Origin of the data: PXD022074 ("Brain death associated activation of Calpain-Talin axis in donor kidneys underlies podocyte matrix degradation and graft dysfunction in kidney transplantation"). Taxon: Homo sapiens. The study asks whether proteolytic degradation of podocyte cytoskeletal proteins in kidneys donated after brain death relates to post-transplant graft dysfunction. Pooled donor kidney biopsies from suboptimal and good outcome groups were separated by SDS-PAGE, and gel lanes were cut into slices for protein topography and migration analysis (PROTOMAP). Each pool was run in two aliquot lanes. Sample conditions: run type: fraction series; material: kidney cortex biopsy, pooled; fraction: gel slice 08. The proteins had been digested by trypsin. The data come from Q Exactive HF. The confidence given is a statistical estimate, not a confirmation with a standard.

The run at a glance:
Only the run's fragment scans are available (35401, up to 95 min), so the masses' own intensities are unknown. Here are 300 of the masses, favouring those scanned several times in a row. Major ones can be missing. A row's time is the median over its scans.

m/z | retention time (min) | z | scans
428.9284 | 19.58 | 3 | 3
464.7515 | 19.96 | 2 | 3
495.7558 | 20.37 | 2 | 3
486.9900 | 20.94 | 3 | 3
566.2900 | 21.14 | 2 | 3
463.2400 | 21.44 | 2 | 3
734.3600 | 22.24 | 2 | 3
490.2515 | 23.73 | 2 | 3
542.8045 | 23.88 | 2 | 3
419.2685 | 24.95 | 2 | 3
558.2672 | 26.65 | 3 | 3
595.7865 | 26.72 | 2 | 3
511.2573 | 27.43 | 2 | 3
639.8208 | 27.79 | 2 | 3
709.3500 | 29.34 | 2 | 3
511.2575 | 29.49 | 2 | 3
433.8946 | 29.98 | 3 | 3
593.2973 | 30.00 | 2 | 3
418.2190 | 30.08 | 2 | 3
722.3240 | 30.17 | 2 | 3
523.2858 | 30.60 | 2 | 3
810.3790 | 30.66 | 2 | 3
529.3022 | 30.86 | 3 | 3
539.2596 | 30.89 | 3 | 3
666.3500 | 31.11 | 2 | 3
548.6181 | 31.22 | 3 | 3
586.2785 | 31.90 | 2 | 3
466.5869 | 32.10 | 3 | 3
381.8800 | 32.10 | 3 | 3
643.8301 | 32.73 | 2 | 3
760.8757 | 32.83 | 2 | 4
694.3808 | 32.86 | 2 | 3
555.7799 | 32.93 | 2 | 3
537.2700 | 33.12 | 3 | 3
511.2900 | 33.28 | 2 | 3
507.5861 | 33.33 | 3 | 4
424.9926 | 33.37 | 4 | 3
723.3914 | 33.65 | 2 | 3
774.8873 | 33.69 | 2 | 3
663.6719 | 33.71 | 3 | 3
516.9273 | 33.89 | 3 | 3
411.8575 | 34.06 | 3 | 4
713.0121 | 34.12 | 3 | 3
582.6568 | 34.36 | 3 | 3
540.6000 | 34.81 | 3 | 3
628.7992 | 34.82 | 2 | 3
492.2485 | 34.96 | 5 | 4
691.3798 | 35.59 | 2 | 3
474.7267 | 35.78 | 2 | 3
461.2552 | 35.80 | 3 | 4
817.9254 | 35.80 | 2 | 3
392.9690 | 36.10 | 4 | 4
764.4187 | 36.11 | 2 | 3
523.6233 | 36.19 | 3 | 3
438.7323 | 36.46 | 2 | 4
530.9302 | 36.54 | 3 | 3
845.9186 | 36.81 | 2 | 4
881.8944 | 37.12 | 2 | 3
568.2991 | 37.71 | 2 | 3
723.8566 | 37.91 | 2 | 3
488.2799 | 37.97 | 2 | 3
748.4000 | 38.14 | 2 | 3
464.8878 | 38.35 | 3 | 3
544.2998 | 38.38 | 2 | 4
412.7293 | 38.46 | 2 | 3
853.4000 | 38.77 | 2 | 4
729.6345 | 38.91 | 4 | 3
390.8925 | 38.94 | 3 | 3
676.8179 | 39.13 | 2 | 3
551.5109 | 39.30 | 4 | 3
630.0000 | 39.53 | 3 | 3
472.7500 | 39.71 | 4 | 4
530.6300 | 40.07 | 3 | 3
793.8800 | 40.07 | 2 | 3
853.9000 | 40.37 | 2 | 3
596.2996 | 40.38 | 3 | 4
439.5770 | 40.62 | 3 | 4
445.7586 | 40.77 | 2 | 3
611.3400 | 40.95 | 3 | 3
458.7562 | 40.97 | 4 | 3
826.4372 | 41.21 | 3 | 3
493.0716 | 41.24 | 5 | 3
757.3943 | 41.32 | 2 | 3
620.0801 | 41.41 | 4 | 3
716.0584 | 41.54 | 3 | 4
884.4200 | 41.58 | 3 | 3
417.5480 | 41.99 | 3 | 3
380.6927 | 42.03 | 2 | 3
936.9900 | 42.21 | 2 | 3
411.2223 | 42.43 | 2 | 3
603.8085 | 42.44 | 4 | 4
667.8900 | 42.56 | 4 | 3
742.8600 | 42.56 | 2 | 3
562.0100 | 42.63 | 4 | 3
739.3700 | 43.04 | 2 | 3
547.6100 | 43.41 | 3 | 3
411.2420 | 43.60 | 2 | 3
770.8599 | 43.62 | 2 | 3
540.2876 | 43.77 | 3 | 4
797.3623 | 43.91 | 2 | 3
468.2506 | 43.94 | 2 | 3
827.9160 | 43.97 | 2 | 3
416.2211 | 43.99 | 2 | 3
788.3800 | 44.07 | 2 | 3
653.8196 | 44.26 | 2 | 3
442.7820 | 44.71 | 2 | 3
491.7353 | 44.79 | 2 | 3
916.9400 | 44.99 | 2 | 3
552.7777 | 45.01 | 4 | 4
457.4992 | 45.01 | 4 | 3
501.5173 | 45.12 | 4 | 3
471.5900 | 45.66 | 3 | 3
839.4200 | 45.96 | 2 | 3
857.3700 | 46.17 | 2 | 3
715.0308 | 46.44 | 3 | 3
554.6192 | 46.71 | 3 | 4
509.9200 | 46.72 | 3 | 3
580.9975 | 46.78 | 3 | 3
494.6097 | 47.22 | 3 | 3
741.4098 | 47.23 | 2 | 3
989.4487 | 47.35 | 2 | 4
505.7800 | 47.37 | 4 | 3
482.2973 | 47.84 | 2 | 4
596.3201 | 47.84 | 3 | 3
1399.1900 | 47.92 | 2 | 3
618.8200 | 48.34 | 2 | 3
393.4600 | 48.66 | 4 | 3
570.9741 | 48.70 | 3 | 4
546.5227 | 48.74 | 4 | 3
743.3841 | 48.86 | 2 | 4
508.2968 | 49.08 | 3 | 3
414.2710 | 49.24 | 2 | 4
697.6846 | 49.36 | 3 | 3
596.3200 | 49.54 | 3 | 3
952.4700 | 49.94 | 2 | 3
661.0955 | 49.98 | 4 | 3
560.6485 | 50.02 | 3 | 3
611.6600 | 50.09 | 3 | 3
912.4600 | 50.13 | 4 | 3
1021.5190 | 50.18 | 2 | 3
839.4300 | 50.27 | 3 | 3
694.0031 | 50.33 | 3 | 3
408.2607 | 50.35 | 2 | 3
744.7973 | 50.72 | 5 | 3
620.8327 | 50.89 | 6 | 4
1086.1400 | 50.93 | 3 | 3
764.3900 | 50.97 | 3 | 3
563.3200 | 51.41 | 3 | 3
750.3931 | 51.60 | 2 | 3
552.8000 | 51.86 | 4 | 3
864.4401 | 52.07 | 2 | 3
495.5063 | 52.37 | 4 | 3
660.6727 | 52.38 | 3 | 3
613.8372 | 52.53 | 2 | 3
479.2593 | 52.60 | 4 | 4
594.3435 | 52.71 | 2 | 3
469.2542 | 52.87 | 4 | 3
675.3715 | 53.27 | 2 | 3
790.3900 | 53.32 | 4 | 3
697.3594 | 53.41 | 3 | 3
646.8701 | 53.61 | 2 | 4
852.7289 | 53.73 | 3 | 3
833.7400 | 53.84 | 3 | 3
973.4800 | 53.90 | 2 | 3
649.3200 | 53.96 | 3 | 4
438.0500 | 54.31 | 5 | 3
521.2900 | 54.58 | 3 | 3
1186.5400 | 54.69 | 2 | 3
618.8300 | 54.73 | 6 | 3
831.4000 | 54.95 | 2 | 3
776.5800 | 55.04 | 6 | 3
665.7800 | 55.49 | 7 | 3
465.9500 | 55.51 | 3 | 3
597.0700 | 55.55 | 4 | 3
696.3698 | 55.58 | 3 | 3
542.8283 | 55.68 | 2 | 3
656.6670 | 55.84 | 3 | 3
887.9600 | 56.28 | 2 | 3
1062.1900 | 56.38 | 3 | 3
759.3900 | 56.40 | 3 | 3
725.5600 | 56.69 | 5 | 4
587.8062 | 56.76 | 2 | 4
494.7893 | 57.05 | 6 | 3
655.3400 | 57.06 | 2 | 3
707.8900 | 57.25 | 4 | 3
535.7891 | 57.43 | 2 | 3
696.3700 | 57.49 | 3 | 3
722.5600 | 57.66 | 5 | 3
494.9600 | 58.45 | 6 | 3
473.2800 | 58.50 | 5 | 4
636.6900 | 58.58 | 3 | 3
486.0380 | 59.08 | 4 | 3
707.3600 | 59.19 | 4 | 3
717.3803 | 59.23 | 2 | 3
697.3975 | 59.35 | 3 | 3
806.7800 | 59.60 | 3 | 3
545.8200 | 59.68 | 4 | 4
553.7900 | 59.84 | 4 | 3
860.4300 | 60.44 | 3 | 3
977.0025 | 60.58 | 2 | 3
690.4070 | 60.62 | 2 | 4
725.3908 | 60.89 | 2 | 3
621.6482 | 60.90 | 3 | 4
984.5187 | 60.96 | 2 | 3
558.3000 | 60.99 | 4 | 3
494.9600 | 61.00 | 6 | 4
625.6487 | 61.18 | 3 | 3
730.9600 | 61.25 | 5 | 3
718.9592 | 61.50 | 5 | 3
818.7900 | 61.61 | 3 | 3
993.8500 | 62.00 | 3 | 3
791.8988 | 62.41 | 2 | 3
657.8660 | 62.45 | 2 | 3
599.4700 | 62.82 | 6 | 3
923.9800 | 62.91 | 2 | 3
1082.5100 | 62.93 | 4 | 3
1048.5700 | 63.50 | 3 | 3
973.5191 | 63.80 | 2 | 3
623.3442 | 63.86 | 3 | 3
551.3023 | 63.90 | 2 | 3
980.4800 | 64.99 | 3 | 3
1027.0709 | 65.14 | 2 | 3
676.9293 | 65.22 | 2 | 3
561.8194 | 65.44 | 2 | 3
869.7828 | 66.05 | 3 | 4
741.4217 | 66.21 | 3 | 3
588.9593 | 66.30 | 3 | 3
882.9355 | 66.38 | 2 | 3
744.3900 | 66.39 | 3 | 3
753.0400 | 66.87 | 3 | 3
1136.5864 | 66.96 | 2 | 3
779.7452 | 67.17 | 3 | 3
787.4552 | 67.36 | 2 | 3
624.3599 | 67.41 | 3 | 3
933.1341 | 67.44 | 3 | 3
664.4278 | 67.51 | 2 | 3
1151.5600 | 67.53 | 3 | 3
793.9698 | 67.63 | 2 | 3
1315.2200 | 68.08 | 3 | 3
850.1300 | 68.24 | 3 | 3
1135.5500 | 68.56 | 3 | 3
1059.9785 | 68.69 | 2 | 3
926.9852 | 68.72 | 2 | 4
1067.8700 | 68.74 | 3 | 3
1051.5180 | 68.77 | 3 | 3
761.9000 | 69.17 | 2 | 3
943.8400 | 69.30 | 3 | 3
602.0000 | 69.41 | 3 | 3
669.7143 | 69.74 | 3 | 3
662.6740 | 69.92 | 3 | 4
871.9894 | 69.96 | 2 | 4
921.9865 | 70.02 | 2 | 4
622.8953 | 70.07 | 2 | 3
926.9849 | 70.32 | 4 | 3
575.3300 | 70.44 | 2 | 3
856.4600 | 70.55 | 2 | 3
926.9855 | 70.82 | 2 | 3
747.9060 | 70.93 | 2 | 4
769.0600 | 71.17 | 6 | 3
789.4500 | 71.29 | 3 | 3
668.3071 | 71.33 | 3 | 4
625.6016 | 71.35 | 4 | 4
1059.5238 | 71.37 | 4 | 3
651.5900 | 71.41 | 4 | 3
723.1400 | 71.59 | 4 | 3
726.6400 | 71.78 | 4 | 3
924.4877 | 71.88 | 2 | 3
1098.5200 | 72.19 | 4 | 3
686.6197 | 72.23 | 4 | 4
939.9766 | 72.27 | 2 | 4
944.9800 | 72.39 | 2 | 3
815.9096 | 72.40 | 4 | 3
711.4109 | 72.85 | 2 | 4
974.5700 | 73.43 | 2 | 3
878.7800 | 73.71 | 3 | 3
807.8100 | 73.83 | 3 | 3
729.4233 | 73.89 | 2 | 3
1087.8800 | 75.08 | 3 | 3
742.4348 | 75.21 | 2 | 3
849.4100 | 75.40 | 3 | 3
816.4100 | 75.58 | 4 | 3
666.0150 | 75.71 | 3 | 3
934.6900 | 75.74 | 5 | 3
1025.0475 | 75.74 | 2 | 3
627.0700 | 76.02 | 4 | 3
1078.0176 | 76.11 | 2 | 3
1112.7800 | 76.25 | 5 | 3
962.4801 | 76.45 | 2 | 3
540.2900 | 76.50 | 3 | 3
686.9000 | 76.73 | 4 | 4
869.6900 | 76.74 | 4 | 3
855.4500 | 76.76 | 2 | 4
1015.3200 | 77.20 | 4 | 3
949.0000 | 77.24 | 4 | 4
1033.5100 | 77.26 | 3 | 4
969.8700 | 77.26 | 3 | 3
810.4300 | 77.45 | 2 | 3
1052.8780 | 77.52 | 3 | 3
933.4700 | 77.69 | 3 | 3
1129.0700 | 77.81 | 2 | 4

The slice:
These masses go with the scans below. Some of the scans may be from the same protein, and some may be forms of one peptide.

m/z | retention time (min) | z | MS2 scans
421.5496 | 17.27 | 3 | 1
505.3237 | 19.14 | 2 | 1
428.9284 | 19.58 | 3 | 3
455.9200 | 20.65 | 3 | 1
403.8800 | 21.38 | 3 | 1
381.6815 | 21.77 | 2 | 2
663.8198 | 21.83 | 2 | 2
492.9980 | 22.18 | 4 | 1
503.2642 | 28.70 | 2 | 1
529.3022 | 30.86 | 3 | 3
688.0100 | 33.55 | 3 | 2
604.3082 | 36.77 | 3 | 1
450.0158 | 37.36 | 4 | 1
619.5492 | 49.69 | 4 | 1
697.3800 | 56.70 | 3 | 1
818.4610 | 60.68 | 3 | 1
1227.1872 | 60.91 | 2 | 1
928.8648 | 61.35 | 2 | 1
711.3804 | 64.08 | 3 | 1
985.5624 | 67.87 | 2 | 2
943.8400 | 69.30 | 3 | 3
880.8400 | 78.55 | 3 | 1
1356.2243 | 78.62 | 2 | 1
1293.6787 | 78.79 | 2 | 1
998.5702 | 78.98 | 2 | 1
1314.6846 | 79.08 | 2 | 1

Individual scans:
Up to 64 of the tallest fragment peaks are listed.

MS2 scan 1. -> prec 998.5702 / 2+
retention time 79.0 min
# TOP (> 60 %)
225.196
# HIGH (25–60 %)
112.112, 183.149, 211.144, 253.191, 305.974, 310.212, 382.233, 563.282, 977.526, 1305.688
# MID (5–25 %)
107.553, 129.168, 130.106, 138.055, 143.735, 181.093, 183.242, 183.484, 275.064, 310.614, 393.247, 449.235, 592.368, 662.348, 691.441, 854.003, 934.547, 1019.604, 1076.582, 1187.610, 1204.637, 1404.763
Assigned peaks: [(225.20, "a2+"), (253.19, "b2+"), (1305.69, "y12+"), (977.53, "y9+"), (382.23, "b3+"), (563.28, "y5+"), (211.14, "int(PL)"), (183.15, "int(PL-CO)"), (112.11, "a1+"), (310.21, "int(PLV)"), (662.35, "y6+"), (691.44, "b6+"), (1404.76, "y13+"), (1076.58, "y10+"), (592.37, "b5+"), (1187.61, "y11-NH3+"), (1204.64, "y11+"), (449.24, "y4+"), (1019.60, "b9+")]
Assignment: [Delta:H(2)C(2)]-LLEPLVTQVTTLVNTNSK (more likely than not)

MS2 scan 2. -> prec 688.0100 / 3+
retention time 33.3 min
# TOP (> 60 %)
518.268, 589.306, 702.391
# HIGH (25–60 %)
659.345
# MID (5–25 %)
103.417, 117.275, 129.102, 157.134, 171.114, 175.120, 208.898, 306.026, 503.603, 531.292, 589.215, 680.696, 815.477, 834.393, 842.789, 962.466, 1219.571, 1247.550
Assigned peaks: [(589.31, "y6+"), (702.39, "y7+"), (518.27, "y5+"), (659.35, "b6+"), (1247.55, "b11+"), (175.12, "y1+"), (815.48, "y8+"), (531.29, "b5+")]
Assignment: SRTSVQTEDDQLIAGQSAR (highly likely)

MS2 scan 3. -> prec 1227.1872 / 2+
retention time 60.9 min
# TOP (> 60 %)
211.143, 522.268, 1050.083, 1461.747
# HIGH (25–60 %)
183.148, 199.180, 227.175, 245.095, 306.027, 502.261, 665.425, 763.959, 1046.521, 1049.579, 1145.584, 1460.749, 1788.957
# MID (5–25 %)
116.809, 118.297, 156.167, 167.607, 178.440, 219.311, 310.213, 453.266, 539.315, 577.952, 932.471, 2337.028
Assigned peaks: [(1461.75, "y14+ isotope"), (1050.08, "y20++ isotope"), (1460.75, "y14+"), (227.18, "b2+"), (1046.52, "y10+"), (199.18, "a2+"), (1049.58, "y20++"), (1145.58, "y11+"), (1788.96, "y17+"), (502.26, "y5+"), (665.43, "b6+"), (310.21, "int(PLV)"), (539.32, "int(PLVTQ)"), (932.47, "y9+"), (453.27, "b4+")]
Assignment: LLEPLVTQVTTLVNTNSKGPSNK (highly likely)

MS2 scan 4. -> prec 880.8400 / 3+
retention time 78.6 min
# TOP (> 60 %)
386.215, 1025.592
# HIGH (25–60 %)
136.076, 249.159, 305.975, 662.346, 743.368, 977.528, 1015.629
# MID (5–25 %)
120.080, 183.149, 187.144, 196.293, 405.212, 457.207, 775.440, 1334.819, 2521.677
Assigned peaks: [(1025.59, "b9+"), (977.53, "y9+"), (662.35, "y6+"), (1334.82, "b12+"), (187.14, "a2+"), (775.44, "y7+")]
Assignment: TLAVERLLEPLVTQVTTLVNTNSK isolated at M+1 (about even)

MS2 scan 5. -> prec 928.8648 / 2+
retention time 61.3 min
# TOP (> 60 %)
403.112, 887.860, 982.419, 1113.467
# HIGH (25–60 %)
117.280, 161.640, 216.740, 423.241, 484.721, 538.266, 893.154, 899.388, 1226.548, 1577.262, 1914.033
Assigned peaks: [(1113.47, "y9-CH4SO+"), (403.11, "b3-NH3+"), (899.39, "y7+"), (538.27, "y4+"), (1226.55, "y10-CH4SO+"), (423.24, "y3+")]
Assignment: QMC[Carbamidomethyl]M[Oxidation]IM[Oxidation]MEMTDFTR (less likely); QMC[Carbamidomethyl]MIM[Oxidation]M[Oxidation]EMTDFTR (less likely); QMC[Carbamidomethyl]M[Oxidation]IMM[Oxidation]EMTDFTR (less likely)

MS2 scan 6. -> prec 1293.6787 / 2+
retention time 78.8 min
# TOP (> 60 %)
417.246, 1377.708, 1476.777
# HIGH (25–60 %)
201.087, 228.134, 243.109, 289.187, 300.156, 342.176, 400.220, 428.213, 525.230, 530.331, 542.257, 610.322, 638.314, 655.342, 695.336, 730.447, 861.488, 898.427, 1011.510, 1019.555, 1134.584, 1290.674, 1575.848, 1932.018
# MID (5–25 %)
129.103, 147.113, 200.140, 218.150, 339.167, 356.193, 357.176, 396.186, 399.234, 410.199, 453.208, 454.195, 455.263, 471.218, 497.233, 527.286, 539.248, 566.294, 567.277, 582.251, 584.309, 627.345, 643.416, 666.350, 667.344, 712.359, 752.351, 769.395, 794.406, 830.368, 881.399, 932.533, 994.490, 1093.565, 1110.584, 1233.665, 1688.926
Assigned peaks: [(1377.71, "y14+"), (1476.78, "y15+"), (417.25, "y4+"), (228.13, "int(VQ)"), (655.34, "b6+"), (530.33, "y5+"), (1290.67, "y13+"), (201.09, "b2+"), (730.45, "y7+"), (1134.58, "y11+"), (638.31, "b6-NH3+"), (1575.85, "y16+"), (1019.56, "y10+"), (525.23, "b5-NH3+"), (289.19, "y3+"), (400.22, "y4-NH3+"), (542.26, "b5+"), (300.16, "b3+"), (342.18, "int(VQN)"), (695.34, "b7-NH3+"), (1932.02, "y20+"), (243.11, "int(QN)"), (428.21, "b4+"), (861.49, "y8+"), (898.43, "b9+"), (1011.51, "b10+"), (357.18, "int(EVQ)"), (643.42, "y6+"), (881.40, "b9-NH3+"), (399.23, "y4-H2O+"), (1688.93, "y17+"), (339.17, "int(EVQ-H2O)"), (356.19, "int(QNL)"), (147.11, "y1+"), (1110.58, "b11+"), (218.15, "y2+"), (994.49, "b10-NH3+"), (471.22, "int(EVQN)"), (712.36, "b7+"), (627.35, "a6+"), (932.53, "y9+"), (455.26, "int(VQNL)"), (129.10, "y1-H2O+"), (200.14, "y2-H2O+")]
Assignment: AEVQNLGGELVVSGVDSAMSLIQAAK (almost certain)

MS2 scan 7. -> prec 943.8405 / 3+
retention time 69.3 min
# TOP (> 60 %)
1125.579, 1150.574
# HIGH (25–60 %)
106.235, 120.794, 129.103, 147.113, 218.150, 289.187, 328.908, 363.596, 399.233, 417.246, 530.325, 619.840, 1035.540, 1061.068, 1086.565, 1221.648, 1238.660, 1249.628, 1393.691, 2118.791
Against scan 6, this peptide measures about 243.16 Da heavier. Shared peaks include that scan's y1+, y2+, y3+, y4+ and y5+.
Assigned peaks: [(1150.57, "y11+"), (1125.58, "b11+"), (530.33, "y5+"), (147.11, "y1+"), (1238.66, "b12+"), (129.10, "y1-H2O+"), (1393.69, "y14+"), (417.25, "y4+"), (1035.54, "y10+"), (1221.65, "b12-NH3+"), (1249.63, "y12+"), (289.19, "y3+"), (619.84, "b12++"), (218.15, "y2+"), (399.23, "y4-H2O+")]
Assignment: VKAEVQNLGGELVVSGVDSAM[Oxidation]SLIQAAK (highly likely)

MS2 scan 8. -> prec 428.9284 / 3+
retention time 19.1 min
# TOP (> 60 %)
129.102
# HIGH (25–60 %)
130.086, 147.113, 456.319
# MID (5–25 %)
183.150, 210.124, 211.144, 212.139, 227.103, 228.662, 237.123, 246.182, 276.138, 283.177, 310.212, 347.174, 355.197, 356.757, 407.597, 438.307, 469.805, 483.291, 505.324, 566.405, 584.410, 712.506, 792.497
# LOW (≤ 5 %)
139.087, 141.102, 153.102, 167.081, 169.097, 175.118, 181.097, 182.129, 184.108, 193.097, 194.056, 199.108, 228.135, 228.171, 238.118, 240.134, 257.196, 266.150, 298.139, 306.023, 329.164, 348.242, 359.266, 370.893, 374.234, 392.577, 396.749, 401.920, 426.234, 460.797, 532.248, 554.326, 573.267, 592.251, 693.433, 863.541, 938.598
Assigned peaks: [(129.10, "y1-H2O+"), (456.32, "y4+"), (147.11, "y1+"), (130.09, "y1-NH3+"), (246.18, "y2+"), (347.17, "b3+"), (469.81, "y8++"), (212.14, "b2-CH4SO+"), (505.32, "y9++"), (355.20, "int(PEK)"), (407.60, "parent-CH4SO+++"), (276.14, "b2+"), (310.21, "int(PLV)"), (283.18, "b3-CH4SO+"), (228.66, "y4++"), (584.41, "y5+"), (356.76, "y6++"), (438.31, "y4-H2O+"), (483.29, "int(PEKK)"), (712.51, "y6+"), (348.24, "y6-NH3++"), (329.16, "b3-H2O+"), (426.23, "int(KAPE)"), (693.43, "int(PEKKPL)"), (228.17, "y2-H2O+"), (359.27, "y3+"), (460.80, "y8-H2O++"), (938.60, "y8+"), (573.27, "b5+"), (298.14, "int(APE)")]
Assignment: M[Oxidation]KAPEKKPLVK (almost certain)

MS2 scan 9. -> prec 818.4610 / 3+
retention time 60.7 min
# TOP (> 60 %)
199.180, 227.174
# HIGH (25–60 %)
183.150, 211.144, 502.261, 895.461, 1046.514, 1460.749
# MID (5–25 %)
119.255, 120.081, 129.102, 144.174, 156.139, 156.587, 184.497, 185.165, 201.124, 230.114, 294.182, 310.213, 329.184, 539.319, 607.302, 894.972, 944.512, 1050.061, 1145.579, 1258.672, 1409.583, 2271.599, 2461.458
Same neutral mass as scan 3, in a different charge state and at about the same time. Shared peaks include that scan's b2+, y5+, y10+, y11+ and y14+.
Assigned peaks: [(199.18, "a2+"), (227.17, "b2+"), (183.15, "int(PL-CO)"), (1046.51, "y10+"), (1460.75, "y14+"), (211.14, "int(PL)"), (502.26, "y5+"), (1145.58, "y11+"), (894.97, "y17++"), (944.51, "y18++"), (129.10, "y1-H2O+"), (1258.67, "y12+"), (201.12, "int(VT)"), (539.32, "int(PLVTQ)"), (310.21, "int(PLV)"), (230.11, "int(TQ)")]
Assignment: LLEPLVTQVTTLVNTNSKGPSNK (highly likely)

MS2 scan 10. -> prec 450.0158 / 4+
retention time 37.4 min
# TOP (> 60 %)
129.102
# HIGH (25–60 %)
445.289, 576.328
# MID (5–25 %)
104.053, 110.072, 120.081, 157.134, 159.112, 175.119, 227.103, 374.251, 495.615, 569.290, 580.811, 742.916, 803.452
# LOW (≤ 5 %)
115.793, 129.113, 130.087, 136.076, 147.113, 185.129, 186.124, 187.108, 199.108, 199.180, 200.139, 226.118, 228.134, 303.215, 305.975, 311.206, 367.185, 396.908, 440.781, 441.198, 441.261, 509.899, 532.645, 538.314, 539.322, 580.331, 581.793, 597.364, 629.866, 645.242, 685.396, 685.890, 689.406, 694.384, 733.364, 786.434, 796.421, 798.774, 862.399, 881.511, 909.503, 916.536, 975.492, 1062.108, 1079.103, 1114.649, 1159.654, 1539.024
Assigned peaks: [(445.29, "y4+"), (576.33, "y5+"), (175.12, "y1+"), (157.13, "a2+"), (495.62, "y13+++"), (104.05, "immonium M"), (374.25, "y3+"), (742.92, "y13++"), (803.45, "y7+"), (227.10, "int(PE)"), (569.29, "int(PEVDK)"), (185.13, "b2+"), (629.87, "y11++"), (200.14, "int(AK)"), (199.11, "int(PE-CO)"), (694.38, "y12++"), (916.54, "y8+"), (580.33, "y10++"), (228.13, "int(LN)"), (786.43, "y7-NH3+"), (129.11, "immonium R"), (303.22, "y2+"), (441.20, "int(PEVD)"), (539.32, "b5+"), (689.41, "y6+"), (441.26, "b8++"), (1159.65, "y10+"), (538.31, "y14+++"), (685.40, "y12-H2O++"), (881.51, "b8+"), (685.89, "y12-NH3++")]
Assignment: ALKPEVDKLNIMAAKR (almost certain)

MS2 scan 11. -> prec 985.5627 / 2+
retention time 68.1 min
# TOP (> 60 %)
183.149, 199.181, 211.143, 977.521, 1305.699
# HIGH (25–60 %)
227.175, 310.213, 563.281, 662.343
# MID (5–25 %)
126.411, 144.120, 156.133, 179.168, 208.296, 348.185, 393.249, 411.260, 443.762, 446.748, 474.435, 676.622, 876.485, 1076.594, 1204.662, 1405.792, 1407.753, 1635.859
Assigned peaks: [(1305.70, "y12+"), (211.14, "int(PL)"), (977.52, "y9+"), (199.18, "a2+"), (183.15, "int(PL-CO)"), (310.21, "int(PLV)"), (662.34, "y6+"), (563.28, "y5+"), (227.18, "b2+"), (1076.59, "y10+"), (1204.66, "y11+"), (876.49, "y8+"), (411.26, "int(PLVT)"), (348.19, "y3+")]
Assignment: LLEPLVTQVTTLVNTSNK (about even); LLEPLVTQVTTLVNTNSK (about even)

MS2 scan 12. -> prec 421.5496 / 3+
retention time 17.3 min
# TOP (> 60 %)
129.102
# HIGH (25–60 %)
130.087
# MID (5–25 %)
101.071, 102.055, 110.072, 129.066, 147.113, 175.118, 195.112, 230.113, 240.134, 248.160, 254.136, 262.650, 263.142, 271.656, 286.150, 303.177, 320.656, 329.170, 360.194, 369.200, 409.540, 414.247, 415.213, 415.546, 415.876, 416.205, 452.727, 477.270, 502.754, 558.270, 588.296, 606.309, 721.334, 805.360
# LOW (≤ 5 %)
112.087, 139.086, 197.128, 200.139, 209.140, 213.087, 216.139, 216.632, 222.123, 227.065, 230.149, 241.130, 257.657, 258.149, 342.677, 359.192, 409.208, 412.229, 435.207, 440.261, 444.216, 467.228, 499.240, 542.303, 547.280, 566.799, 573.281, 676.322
Assigned peaks: [(129.10, "y1-H2O+"), (130.09, "y1-NH3+"), (147.11, "y1+"), (414.25, "b3+"), (415.55, "parent-H2O+++"), (286.15, "b2+"), (415.88, "parent-NH3+++"), (248.16, "y2+"), (102.06, "immonium E"), (101.07, "immonium Q"), (477.27, "y4+"), (721.33, "y6+"), (329.17, "b5++"), (230.11, "int(TQ)"), (262.65, "b4-H2O++"), (606.31, "y5+"), (588.30, "y5-H2O+"), (271.66, "b4++"), (263.14, "b4-NH3++"), (320.66, "b5-NH3++"), (230.15, "y2-H2O+"), (435.21, "b7-H2O++"), (444.22, "b7++"), (359.19, "y3-NH3+"), (542.30, "b4+"), (112.09, "immonium R-NH3"), (499.24, "b8-H2O++")]
Assignment: REKQDETQTK (almost certain)

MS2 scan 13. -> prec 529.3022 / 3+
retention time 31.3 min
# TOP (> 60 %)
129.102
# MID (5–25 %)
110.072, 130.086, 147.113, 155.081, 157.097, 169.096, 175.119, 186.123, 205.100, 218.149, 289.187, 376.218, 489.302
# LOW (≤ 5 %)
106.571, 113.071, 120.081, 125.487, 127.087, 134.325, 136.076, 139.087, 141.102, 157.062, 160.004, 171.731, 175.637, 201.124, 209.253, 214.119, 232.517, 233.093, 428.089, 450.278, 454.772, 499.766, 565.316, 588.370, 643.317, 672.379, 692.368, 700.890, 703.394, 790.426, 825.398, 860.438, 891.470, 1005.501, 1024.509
Assigned peaks: [(129.10, "y1-H2O+"), (186.12, "b2+"), (147.11, "y1+"), (376.22, "y4+"), (130.09, "y1-NH3+"), (218.15, "y2+"), (489.30, "y5+"), (289.19, "y3+"), (169.10, "b2-NH3+"), (588.37, "y6+"), (891.47, "y9+"), (700.89, "y14++"), (672.38, "y13++"), (703.39, "y7+"), (790.43, "y8+"), (499.77, "b10++"), (201.12, "y2-NH3+"), (113.07, "b3-H2O++")]
Assignment: GKGPLKNTSDVISAAK (almost certain)

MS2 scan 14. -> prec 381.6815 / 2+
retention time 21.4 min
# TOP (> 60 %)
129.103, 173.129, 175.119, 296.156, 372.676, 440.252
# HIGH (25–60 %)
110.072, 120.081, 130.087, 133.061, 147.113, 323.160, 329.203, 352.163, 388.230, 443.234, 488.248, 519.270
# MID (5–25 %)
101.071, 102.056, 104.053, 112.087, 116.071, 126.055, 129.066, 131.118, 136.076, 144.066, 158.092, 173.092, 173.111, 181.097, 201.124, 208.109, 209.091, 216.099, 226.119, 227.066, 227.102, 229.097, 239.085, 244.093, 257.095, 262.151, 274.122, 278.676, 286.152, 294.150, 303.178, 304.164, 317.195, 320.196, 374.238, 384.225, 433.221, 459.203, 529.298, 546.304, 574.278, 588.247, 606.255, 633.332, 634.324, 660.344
Assigned peaks: [(175.12, "y1+"), (372.68, "parent-H2O++"), (519.27, "y5+"), (388.23, "y4+"), (112.09, "immonium R-NH3"), (244.09, "b2+"), (158.09, "y1-NH3+"), (317.20, "y3+"), (216.10, "a2+"), (104.05, "immonium M"), (588.25, "b6+"), (101.07, "immonium Q"), (274.12, "int(MAA)"), (227.07, "b2-NH3+")]
Assignment: DQMAAAR (about even)

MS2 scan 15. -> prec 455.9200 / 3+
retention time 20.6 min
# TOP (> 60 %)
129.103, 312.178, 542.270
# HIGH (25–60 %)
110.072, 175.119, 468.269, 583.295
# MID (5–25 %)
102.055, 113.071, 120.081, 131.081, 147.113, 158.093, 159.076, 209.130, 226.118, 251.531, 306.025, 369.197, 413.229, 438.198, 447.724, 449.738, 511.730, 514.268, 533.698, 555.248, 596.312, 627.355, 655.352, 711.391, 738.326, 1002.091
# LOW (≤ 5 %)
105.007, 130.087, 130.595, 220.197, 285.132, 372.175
Assigned peaks: [(312.18, "y2+"), (542.27, "b4+"), (583.30, "y5+"), (175.12, "y1+"), (468.27, "y4+"), (110.07, "immonium H"), (369.20, "y3+"), (655.35, "b5+"), (627.36, "a5+"), (449.74, "b7++"), (711.39, "y6+"), (102.06, "immonium E"), (413.23, "b3+"), (158.09, "y1-NH3+"), (596.31, "b10++")]
Assignment: RQQELKDVGHR (highly likely)

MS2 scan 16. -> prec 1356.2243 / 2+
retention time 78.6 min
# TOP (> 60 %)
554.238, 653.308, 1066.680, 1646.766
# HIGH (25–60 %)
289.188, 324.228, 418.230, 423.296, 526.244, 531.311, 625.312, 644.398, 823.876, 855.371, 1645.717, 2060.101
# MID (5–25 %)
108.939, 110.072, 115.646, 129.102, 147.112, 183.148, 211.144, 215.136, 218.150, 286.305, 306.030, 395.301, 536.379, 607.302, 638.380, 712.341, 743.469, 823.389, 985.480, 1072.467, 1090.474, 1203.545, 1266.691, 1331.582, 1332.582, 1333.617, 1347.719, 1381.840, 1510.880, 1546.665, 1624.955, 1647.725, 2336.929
Assigned peaks: [(653.31, "b6+"), (554.24, "b5+"), (1066.68, "y10+"), (526.24, "a5+"), (418.23, "y4+"), (855.37, "b8+"), (644.40, "y6+"), (625.31, "a6+"), (531.31, "y5+"), (324.23, "int(PLL)"), (423.30, "int(VPLL)"), (289.19, "y3+"), (1332.58, "b12+ isotope"), (110.07, "immonium H"), (129.10, "y1-H2O+"), (147.11, "y1+"), (1331.58, "b12+"), (211.14, "int(PL)"), (536.38, "int(PLLVL)"), (1347.72, "parent-NH3++"), (823.39, "b15++"), (183.15, "int(PL-CO)"), (743.47, "y7+"), (218.15, "y2+"), (1546.67, "b14+")]
Assignment: AVMDHVSDSFLETNVPLLVLIEAAK (almost certain)

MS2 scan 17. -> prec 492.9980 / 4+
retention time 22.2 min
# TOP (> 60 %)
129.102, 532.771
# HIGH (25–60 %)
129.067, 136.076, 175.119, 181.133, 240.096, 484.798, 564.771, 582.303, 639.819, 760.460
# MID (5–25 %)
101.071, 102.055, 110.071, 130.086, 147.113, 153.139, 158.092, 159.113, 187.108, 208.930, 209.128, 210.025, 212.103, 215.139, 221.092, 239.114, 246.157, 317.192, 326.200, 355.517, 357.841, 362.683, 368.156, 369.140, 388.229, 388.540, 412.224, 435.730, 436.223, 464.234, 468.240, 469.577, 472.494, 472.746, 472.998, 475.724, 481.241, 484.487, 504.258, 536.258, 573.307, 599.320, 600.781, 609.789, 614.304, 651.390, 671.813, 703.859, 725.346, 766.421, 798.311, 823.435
Assigned peaks: [(532.77, "y10-CH4SO++"), (639.82, "y12-CH4SO++"), (564.77, "y10++"), (175.12, "y1+"), (582.30, "y11-CH4SO++"), (240.10, "b2-NH3+"), (823.44, "b7-H2O+"), (725.35, "b6-NH3+"), (388.23, "y4+"), (504.26, "y9-CH4SO++"), (317.19, "y3+"), (614.30, "y11++"), (110.07, "immonium H"), (368.16, "b3-H2O+"), (369.14, "b3-NH3+"), (481.24, "b4-H2O+"), (536.26, "y9++"), (671.81, "y12++"), (357.84, "y9+++"), (101.07, "a1+"), (239.11, "b2-H2O+"), (436.22, "b11+++"), (246.16, "y2+"), (362.68, "b6-H2O++"), (102.06, "immonium E"), (158.09, "y1-NH3+"), (412.22, "b7-H2O++")]
Assignment: QQELKDVGHRDQM[Oxidation]AAAR (almost certain)

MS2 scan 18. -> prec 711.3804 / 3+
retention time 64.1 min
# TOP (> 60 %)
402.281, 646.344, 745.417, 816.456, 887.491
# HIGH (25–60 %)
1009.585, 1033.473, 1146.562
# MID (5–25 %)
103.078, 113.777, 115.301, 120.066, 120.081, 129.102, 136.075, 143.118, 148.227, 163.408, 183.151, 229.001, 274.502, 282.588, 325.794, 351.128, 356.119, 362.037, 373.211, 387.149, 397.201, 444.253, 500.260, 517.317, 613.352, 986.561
Assigned peaks: [(887.49, "y8+"), (402.28, "y3+"), (745.42, "y6+"), (646.34, "y5+"), (816.46, "y7+"), (1033.47, "b8+"), (1146.56, "b9+"), (120.08, "immonium F"), (387.15, "b3+"), (986.56, "y9+"), (373.21, "y6++"), (444.25, "y8++"), (129.10, "y1-H2O+")]
Assignment: [Acetyl]-ESQFLKEELVAAVEDVRK (highly likely)

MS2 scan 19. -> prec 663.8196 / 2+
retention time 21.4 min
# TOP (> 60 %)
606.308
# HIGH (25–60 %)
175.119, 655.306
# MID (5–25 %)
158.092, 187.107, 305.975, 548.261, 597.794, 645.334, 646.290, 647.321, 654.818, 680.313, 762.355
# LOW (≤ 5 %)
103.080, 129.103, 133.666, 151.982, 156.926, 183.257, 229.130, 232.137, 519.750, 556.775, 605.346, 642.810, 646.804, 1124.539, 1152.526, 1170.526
Assigned peaks: [(606.31, "y11++"), (175.12, "y1+"), (655.31, "parent-NH3++"), (647.32, "y6+"), (654.82, "parent-H2O++"), (762.36, "y7+"), (597.79, "y11-NH3++"), (548.26, "b5-NH3+"), (680.31, "b6+"), (187.11, "a2+"), (158.09, "y1-NH3+"), (519.75, "y9-NH3++"), (556.78, "y10++"), (229.13, "y2-NH3+"), (1152.53, "b11+")]
Assignment: DVGHRDQMAAAR (highly likely)

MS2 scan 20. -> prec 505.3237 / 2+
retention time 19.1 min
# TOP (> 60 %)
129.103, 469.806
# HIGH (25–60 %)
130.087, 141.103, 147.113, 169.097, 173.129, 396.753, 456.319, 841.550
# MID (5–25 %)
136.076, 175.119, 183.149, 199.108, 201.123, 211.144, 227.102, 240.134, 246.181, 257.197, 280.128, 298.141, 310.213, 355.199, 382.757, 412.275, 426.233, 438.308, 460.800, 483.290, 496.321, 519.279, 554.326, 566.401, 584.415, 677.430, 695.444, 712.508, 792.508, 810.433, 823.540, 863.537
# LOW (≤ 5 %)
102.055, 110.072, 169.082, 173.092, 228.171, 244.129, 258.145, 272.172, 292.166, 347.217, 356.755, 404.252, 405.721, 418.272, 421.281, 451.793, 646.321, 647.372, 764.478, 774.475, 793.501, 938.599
Relative to scan 8, the neutral mass is about 275.13 Da lighter. Shared peaks include scan 8's y1+, y2+, y4+, y5+, y6+, y6++, y8+ and y8++. Shifted by that mass: that scan's b5+ to 298.14 (b3+ here).
Assigned peaks: [(469.81, "y8++"), (129.10, "y1-H2O+"), (147.11, "y1+"), (456.32, "y4+"), (130.09, "y1-NH3+"), (141.10, "a2+"), (841.55, "y7+"), (169.10, "b2+"), (712.51, "y6+"), (227.10, "int(PE)"), (246.18, "y2+"), (584.42, "y5+"), (199.11, "int(PE-CO)"), (460.80, "y8-H2O++"), (240.13, "int(EK-H2O)"), (298.14, "b3+"), (863.54, "b8+"), (412.28, "y7-H2O++"), (211.14, "int(PL)"), (496.32, "parent-H2O++"), (310.21, "int(PLV)"), (438.31, "y4-H2O+"), (355.20, "int(PEK)"), (554.33, "b5+"), (280.13, "b3-H2O+"), (483.29, "int(PEKK)"), (257.20, "int(KK)"), (426.23, "b4+"), (183.15, "int(PL-CO)"), (823.54, "y7-H2O+"), (258.15, "int(EK)"), (421.28, "y7++"), (102.06, "immonium E"), (764.48, "b7+"), (228.17, "y2-H2O+"), (356.76, "y6++"), (938.60, "y8+")]
Assignment: APEKKPLVK (almost certain)

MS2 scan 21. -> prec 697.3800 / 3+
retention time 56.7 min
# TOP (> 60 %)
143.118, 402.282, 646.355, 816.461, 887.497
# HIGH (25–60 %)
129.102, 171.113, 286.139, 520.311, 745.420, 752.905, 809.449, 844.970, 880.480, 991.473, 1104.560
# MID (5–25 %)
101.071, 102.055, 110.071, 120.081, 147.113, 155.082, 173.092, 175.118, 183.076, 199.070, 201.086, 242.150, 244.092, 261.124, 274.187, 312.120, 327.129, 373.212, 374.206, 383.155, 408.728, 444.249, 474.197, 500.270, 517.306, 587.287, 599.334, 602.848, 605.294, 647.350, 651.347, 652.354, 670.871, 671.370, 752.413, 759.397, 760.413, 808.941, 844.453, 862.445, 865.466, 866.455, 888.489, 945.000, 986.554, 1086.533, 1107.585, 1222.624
Relative to scan 18, the neutral mass is about 42.00 Da lighter. The peaks in common include scan 18's y3+, y5+, y6+, y6++, y7+, y8+, y8++ and y9+. Shifted by that mass: that scan's b8+ to 991.47, b9+ to 1104.56.
Assigned peaks: [(887.50, "y8+"), (143.12, "int(VA-CO)"), (402.28, "y3+"), (816.46, "y7+"), (646.36, "y5+"), (745.42, "y6+"), (1104.56, "b9+"), (171.11, "int(VA)"), (991.47, "b8+"), (129.10, "y1-H2O+"), (327.13, "b3-H2O+"), (102.06, "a1+"), (474.20, "b4-H2O+"), (500.27, "int(LKEE)"), (986.55, "y9+"), (517.31, "y4+"), (147.11, "y1+"), (101.07, "immonium Q"), (444.25, "y8++"), (373.21, "y6++"), (120.08, "immonium F"), (242.15, "int(VAA)"), (1086.53, "b9-H2O+"), (587.29, "b5-H2O+"), (408.73, "y7++"), (199.07, "b2-H2O+"), (605.29, "b5+"), (862.45, "b7+")]
Assignment: ESQFLKEELVAAVEDVRK (highly likely)

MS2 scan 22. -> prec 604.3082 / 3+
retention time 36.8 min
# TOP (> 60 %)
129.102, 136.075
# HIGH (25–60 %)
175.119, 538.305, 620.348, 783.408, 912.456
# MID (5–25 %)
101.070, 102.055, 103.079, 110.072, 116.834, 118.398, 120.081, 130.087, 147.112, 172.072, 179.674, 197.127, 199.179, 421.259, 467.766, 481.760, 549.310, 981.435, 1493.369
Assigned peaks: [(136.08, "immonium Y"), (783.41, "y6+"), (620.35, "y5+"), (912.46, "y7+"), (175.12, "y1+"), (549.31, "y4+"), (120.08, "immonium F"), (421.26, "y3+"), (102.06, "immonium E"), (172.07, "b2+"), (101.07, "immonium Q")]
Assignment: NGNEKEVKEYAQVFR (almost certain)

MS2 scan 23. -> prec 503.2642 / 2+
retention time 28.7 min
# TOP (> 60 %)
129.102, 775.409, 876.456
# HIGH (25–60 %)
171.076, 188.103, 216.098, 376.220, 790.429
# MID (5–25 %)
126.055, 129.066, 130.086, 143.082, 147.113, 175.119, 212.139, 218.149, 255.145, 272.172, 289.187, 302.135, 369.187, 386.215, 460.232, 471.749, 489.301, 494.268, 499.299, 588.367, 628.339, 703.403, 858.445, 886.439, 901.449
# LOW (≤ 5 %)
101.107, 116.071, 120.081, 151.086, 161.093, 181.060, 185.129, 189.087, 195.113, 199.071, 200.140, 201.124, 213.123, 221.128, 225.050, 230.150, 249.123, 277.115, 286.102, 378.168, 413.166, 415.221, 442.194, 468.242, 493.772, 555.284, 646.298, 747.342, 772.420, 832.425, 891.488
Compared with scan 13, this peptide measures about 580.37 Da lighter. Shared peaks include scan 13's y2+, y3+, y4+, y5+, y6+, y7+, y8+ and y9+.
Assigned peaks: [(129.10, "y1-H2O+"), (790.43, "y8+"), (188.10, "a2+"), (376.22, "y4+"), (216.10, "b2+"), (489.30, "y5+"), (703.40, "y7+"), (147.11, "y1+"), (588.37, "y6+"), (289.19, "y3+"), (218.15, "y2+"), (302.14, "int(SDV)"), (130.09, "y1-NH3+"), (494.27, "parent-H2O++"), (199.07, "b2-NH3+"), (101.11, "immonium K"), (415.22, "int(SDVI)"), (201.12, "y2-NH3+"), (286.10, "b3-NH3+"), (772.42, "y8-H2O+"), (891.49, "y9+"), (200.14, "y2-H2O+")]
Assignment: NTSDVISAAK (almost certain)
Looks chimeric with: KTFEINPR (2+), giving y1+ 175.12, b2+ 230.15, y2+ 272.17, y3+ 386.22, y4+ 499.30, y5+ 628.34, y6+ 775.41, y7+ 876.46

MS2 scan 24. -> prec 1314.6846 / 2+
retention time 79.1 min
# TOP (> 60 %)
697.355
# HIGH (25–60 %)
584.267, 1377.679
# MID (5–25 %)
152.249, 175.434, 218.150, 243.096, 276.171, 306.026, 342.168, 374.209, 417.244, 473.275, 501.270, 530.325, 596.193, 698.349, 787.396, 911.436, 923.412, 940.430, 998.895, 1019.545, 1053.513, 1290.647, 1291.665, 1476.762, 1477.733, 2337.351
Relative to scan 6, the neutral mass is about 42.01 Da heavier. Recurring here: scan 6's y2+, y4+, y5+, y10+, y13+, y14+ and y15+. Moved by the same mass: scan 6's b2+ to 243.10, b3+ to 342.17, b5+ to 584.27, b6+ to 697.36, b9+ to 940.43.
Assigned peaks: [(697.36, "b6+"), (584.27, "b5+"), (1377.68, "y14+"), (1476.76, "y15+"), (342.17, "b3+"), (940.43, "b9+"), (530.33, "y5+"), (1019.55, "y10+"), (417.24, "y4+"), (1053.51, "b10+"), (218.15, "y2+"), (923.41, "b9-NH3+"), (1290.65, "y13+"), (1477.73, "b15-NH3+"), (243.10, "b2+")]
Assignment: [Acetyl]-AEVQNLGGELVVSGVDSAMSLIQAAK (highly likely)

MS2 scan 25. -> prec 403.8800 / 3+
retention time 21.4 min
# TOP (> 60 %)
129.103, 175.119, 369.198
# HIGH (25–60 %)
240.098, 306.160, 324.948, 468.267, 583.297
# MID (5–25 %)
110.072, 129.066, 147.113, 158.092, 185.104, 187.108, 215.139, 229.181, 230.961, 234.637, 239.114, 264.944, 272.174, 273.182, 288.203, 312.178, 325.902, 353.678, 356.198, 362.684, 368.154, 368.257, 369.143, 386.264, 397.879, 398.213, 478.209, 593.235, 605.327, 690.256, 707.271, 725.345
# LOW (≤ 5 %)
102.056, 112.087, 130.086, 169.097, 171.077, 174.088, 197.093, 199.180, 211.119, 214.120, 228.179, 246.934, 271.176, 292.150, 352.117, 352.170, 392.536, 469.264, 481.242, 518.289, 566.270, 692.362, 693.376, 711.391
Compared with scan 15, the neutral mass is about 156.12 Da lighter. The peaks in common include that scan's y1+, y2+, y3+, y4+, y5+ and y6+.
Assigned peaks: [(175.12, "y1+"), (369.20, "y3+"), (583.30, "y5+"), (468.27, "y4+"), (240.10, "b2-NH3+"), (110.07, "immonium H"), (368.15, "b3-H2O+"), (312.18, "y2+"), (398.21, "parent-NH3+++"), (356.20, "y6++"), (369.14, "b3-NH3+"), (239.11, "b2-H2O+"), (362.68, "b6-H2O++"), (725.35, "b6-NH3+"), (158.09, "y1-NH3+"), (397.88, "parent-H2O+++"), (234.64, "y4++"), (185.10, "y3++"), (711.39, "y6+"), (352.17, "y3-NH3+"), (102.06, "immonium E"), (112.09, "immonium R-NH3"), (481.24, "b4-H2O+"), (566.27, "y5-NH3+"), (292.15, "y5++"), (693.38, "y6-H2O+")]
Assignment: QQELKDVGHR (highly likely)

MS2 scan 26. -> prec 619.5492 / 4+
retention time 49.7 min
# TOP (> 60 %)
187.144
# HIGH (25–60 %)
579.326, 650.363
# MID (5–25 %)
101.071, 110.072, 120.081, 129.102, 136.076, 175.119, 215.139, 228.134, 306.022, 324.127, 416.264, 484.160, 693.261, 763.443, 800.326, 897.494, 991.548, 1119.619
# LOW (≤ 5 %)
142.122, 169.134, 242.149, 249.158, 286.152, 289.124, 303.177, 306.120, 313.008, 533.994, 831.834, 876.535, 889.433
Assigned peaks: [(187.14, "a2+"), (650.36, "y5+"), (579.33, "y4+"), (416.26, "y3+"), (136.08, "immonium Y"), (175.12, "y1+"), (800.33, "b14++"), (763.44, "y6+"), (215.14, "b2+"), (101.07, "immonium Q"), (110.07, "immonium H"), (1119.62, "y9+"), (991.55, "y8+"), (484.16, "int(ADHC[Carbamidomethyl])"), (324.13, "int(ADH)"), (876.54, "y7+"), (286.15, "y2-NH3+"), (303.18, "y2+"), (889.43, "y15++"), (242.15, "int(LQ)")]
Assignment: TIADHC[Carbamidomethyl]PDSAC[Carbamidomethyl]KQDLLAYLQR (almost certain)

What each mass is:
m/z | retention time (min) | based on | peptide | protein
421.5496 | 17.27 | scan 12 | REKQDETQTK | CTNNA1
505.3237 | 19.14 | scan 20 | APEKKPLVK | CTNNA1 (or a close relative)
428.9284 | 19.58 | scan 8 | M[Oxidation]KAPEKKPLVK | CTNNA1 (or a close relative)
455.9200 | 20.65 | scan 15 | RQQELKDVGHR | CTNNA1
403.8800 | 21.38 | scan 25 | QQELKDVGHR | CTNNA1
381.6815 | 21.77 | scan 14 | DQMAAAR (uncertain) | CTNNA1, if the peptide is right
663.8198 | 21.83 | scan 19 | DVGHRDQMAAAR | CTNNA1
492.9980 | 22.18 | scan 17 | QQELKDVGHRDQM[Oxidation]AAAR | CTNNA1
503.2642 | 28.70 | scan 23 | NTSDVISAAK | CTNNA1
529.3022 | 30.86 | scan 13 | GKGPLKNTSDVISAAK | CTNNA1
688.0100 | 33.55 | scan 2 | SRTSVQTEDDQLIAGQSAR | CTNNA1 (or a close relative)
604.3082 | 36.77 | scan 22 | NGNEKEVKEYAQVFR | CTNNA1
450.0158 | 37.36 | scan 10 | ALKPEVDKLNIMAAKR | CTNNA1
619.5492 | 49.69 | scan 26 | TIADHC[Carbamidomethyl]PDSAC[Carbamidomethyl]KQDLLAYLQR | CTNNA1
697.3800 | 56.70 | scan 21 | ESQFLKEELVAAVEDVRK | CTNNA1
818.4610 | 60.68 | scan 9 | LLEPLVTQVTTLVNTNSKGPSNK | CTNNA1
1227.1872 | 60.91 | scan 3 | LLEPLVTQVTTLVNTNSKGPSNK | CTNNA1
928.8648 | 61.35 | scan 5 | QMC[Carbamidomethyl]M[Oxidation]IM[Oxidation]MEMTDFTR (only a guess) | CTNNA1 (or a close relative), if the peptide is right
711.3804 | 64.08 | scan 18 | [Acetyl]-ESQFLKEELVAAVEDVRK | CTNNA1
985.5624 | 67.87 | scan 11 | LLEPLVTQVTTLVNTSNK (only a guess) | -
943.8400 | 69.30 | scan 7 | VKAEVQNLGGELVVSGVDSAM[Oxidation]SLIQAAK | CTNNA1
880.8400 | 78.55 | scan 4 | TLAVERLLEPLVTQVTTLVNTNSK isolated at M+1 (uncertain) | CTNNA1, if the peptide is right
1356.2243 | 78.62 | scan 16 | AVMDHVSDSFLETNVPLLVLIEAAK | CTNNA1
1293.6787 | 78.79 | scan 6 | AEVQNLGGELVVSGVDSAMSLIQAAK | CTNNA1
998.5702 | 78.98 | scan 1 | [Delta:H(2)C(2)]-LLEPLVTQVTTLVNTNSK (uncertain) | CTNNA1, if the peptide is right
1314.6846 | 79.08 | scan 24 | [Acetyl]-AEVQNLGGELVVSGVDSAMSLIQAAK | CTNNA1

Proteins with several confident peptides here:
- Scans 2, 3, 6, 7, 8, 9, 10, 12, 13, 15, 16, 17, 18, 19, 20, 21, 22, 23, 24, 25 and 26: 18 peptides of Catenin alpha-1 (CTNNA1, P35221). These scans cover residues 28-50, 82-99, 179-211, 385-424, 652-670, 732-747, 762-782, 796-823 and 861-881 of its 906 residues. 3 of the peptides could also come from a close relative. Scans 1, 4, 5 and 14 may belong here too.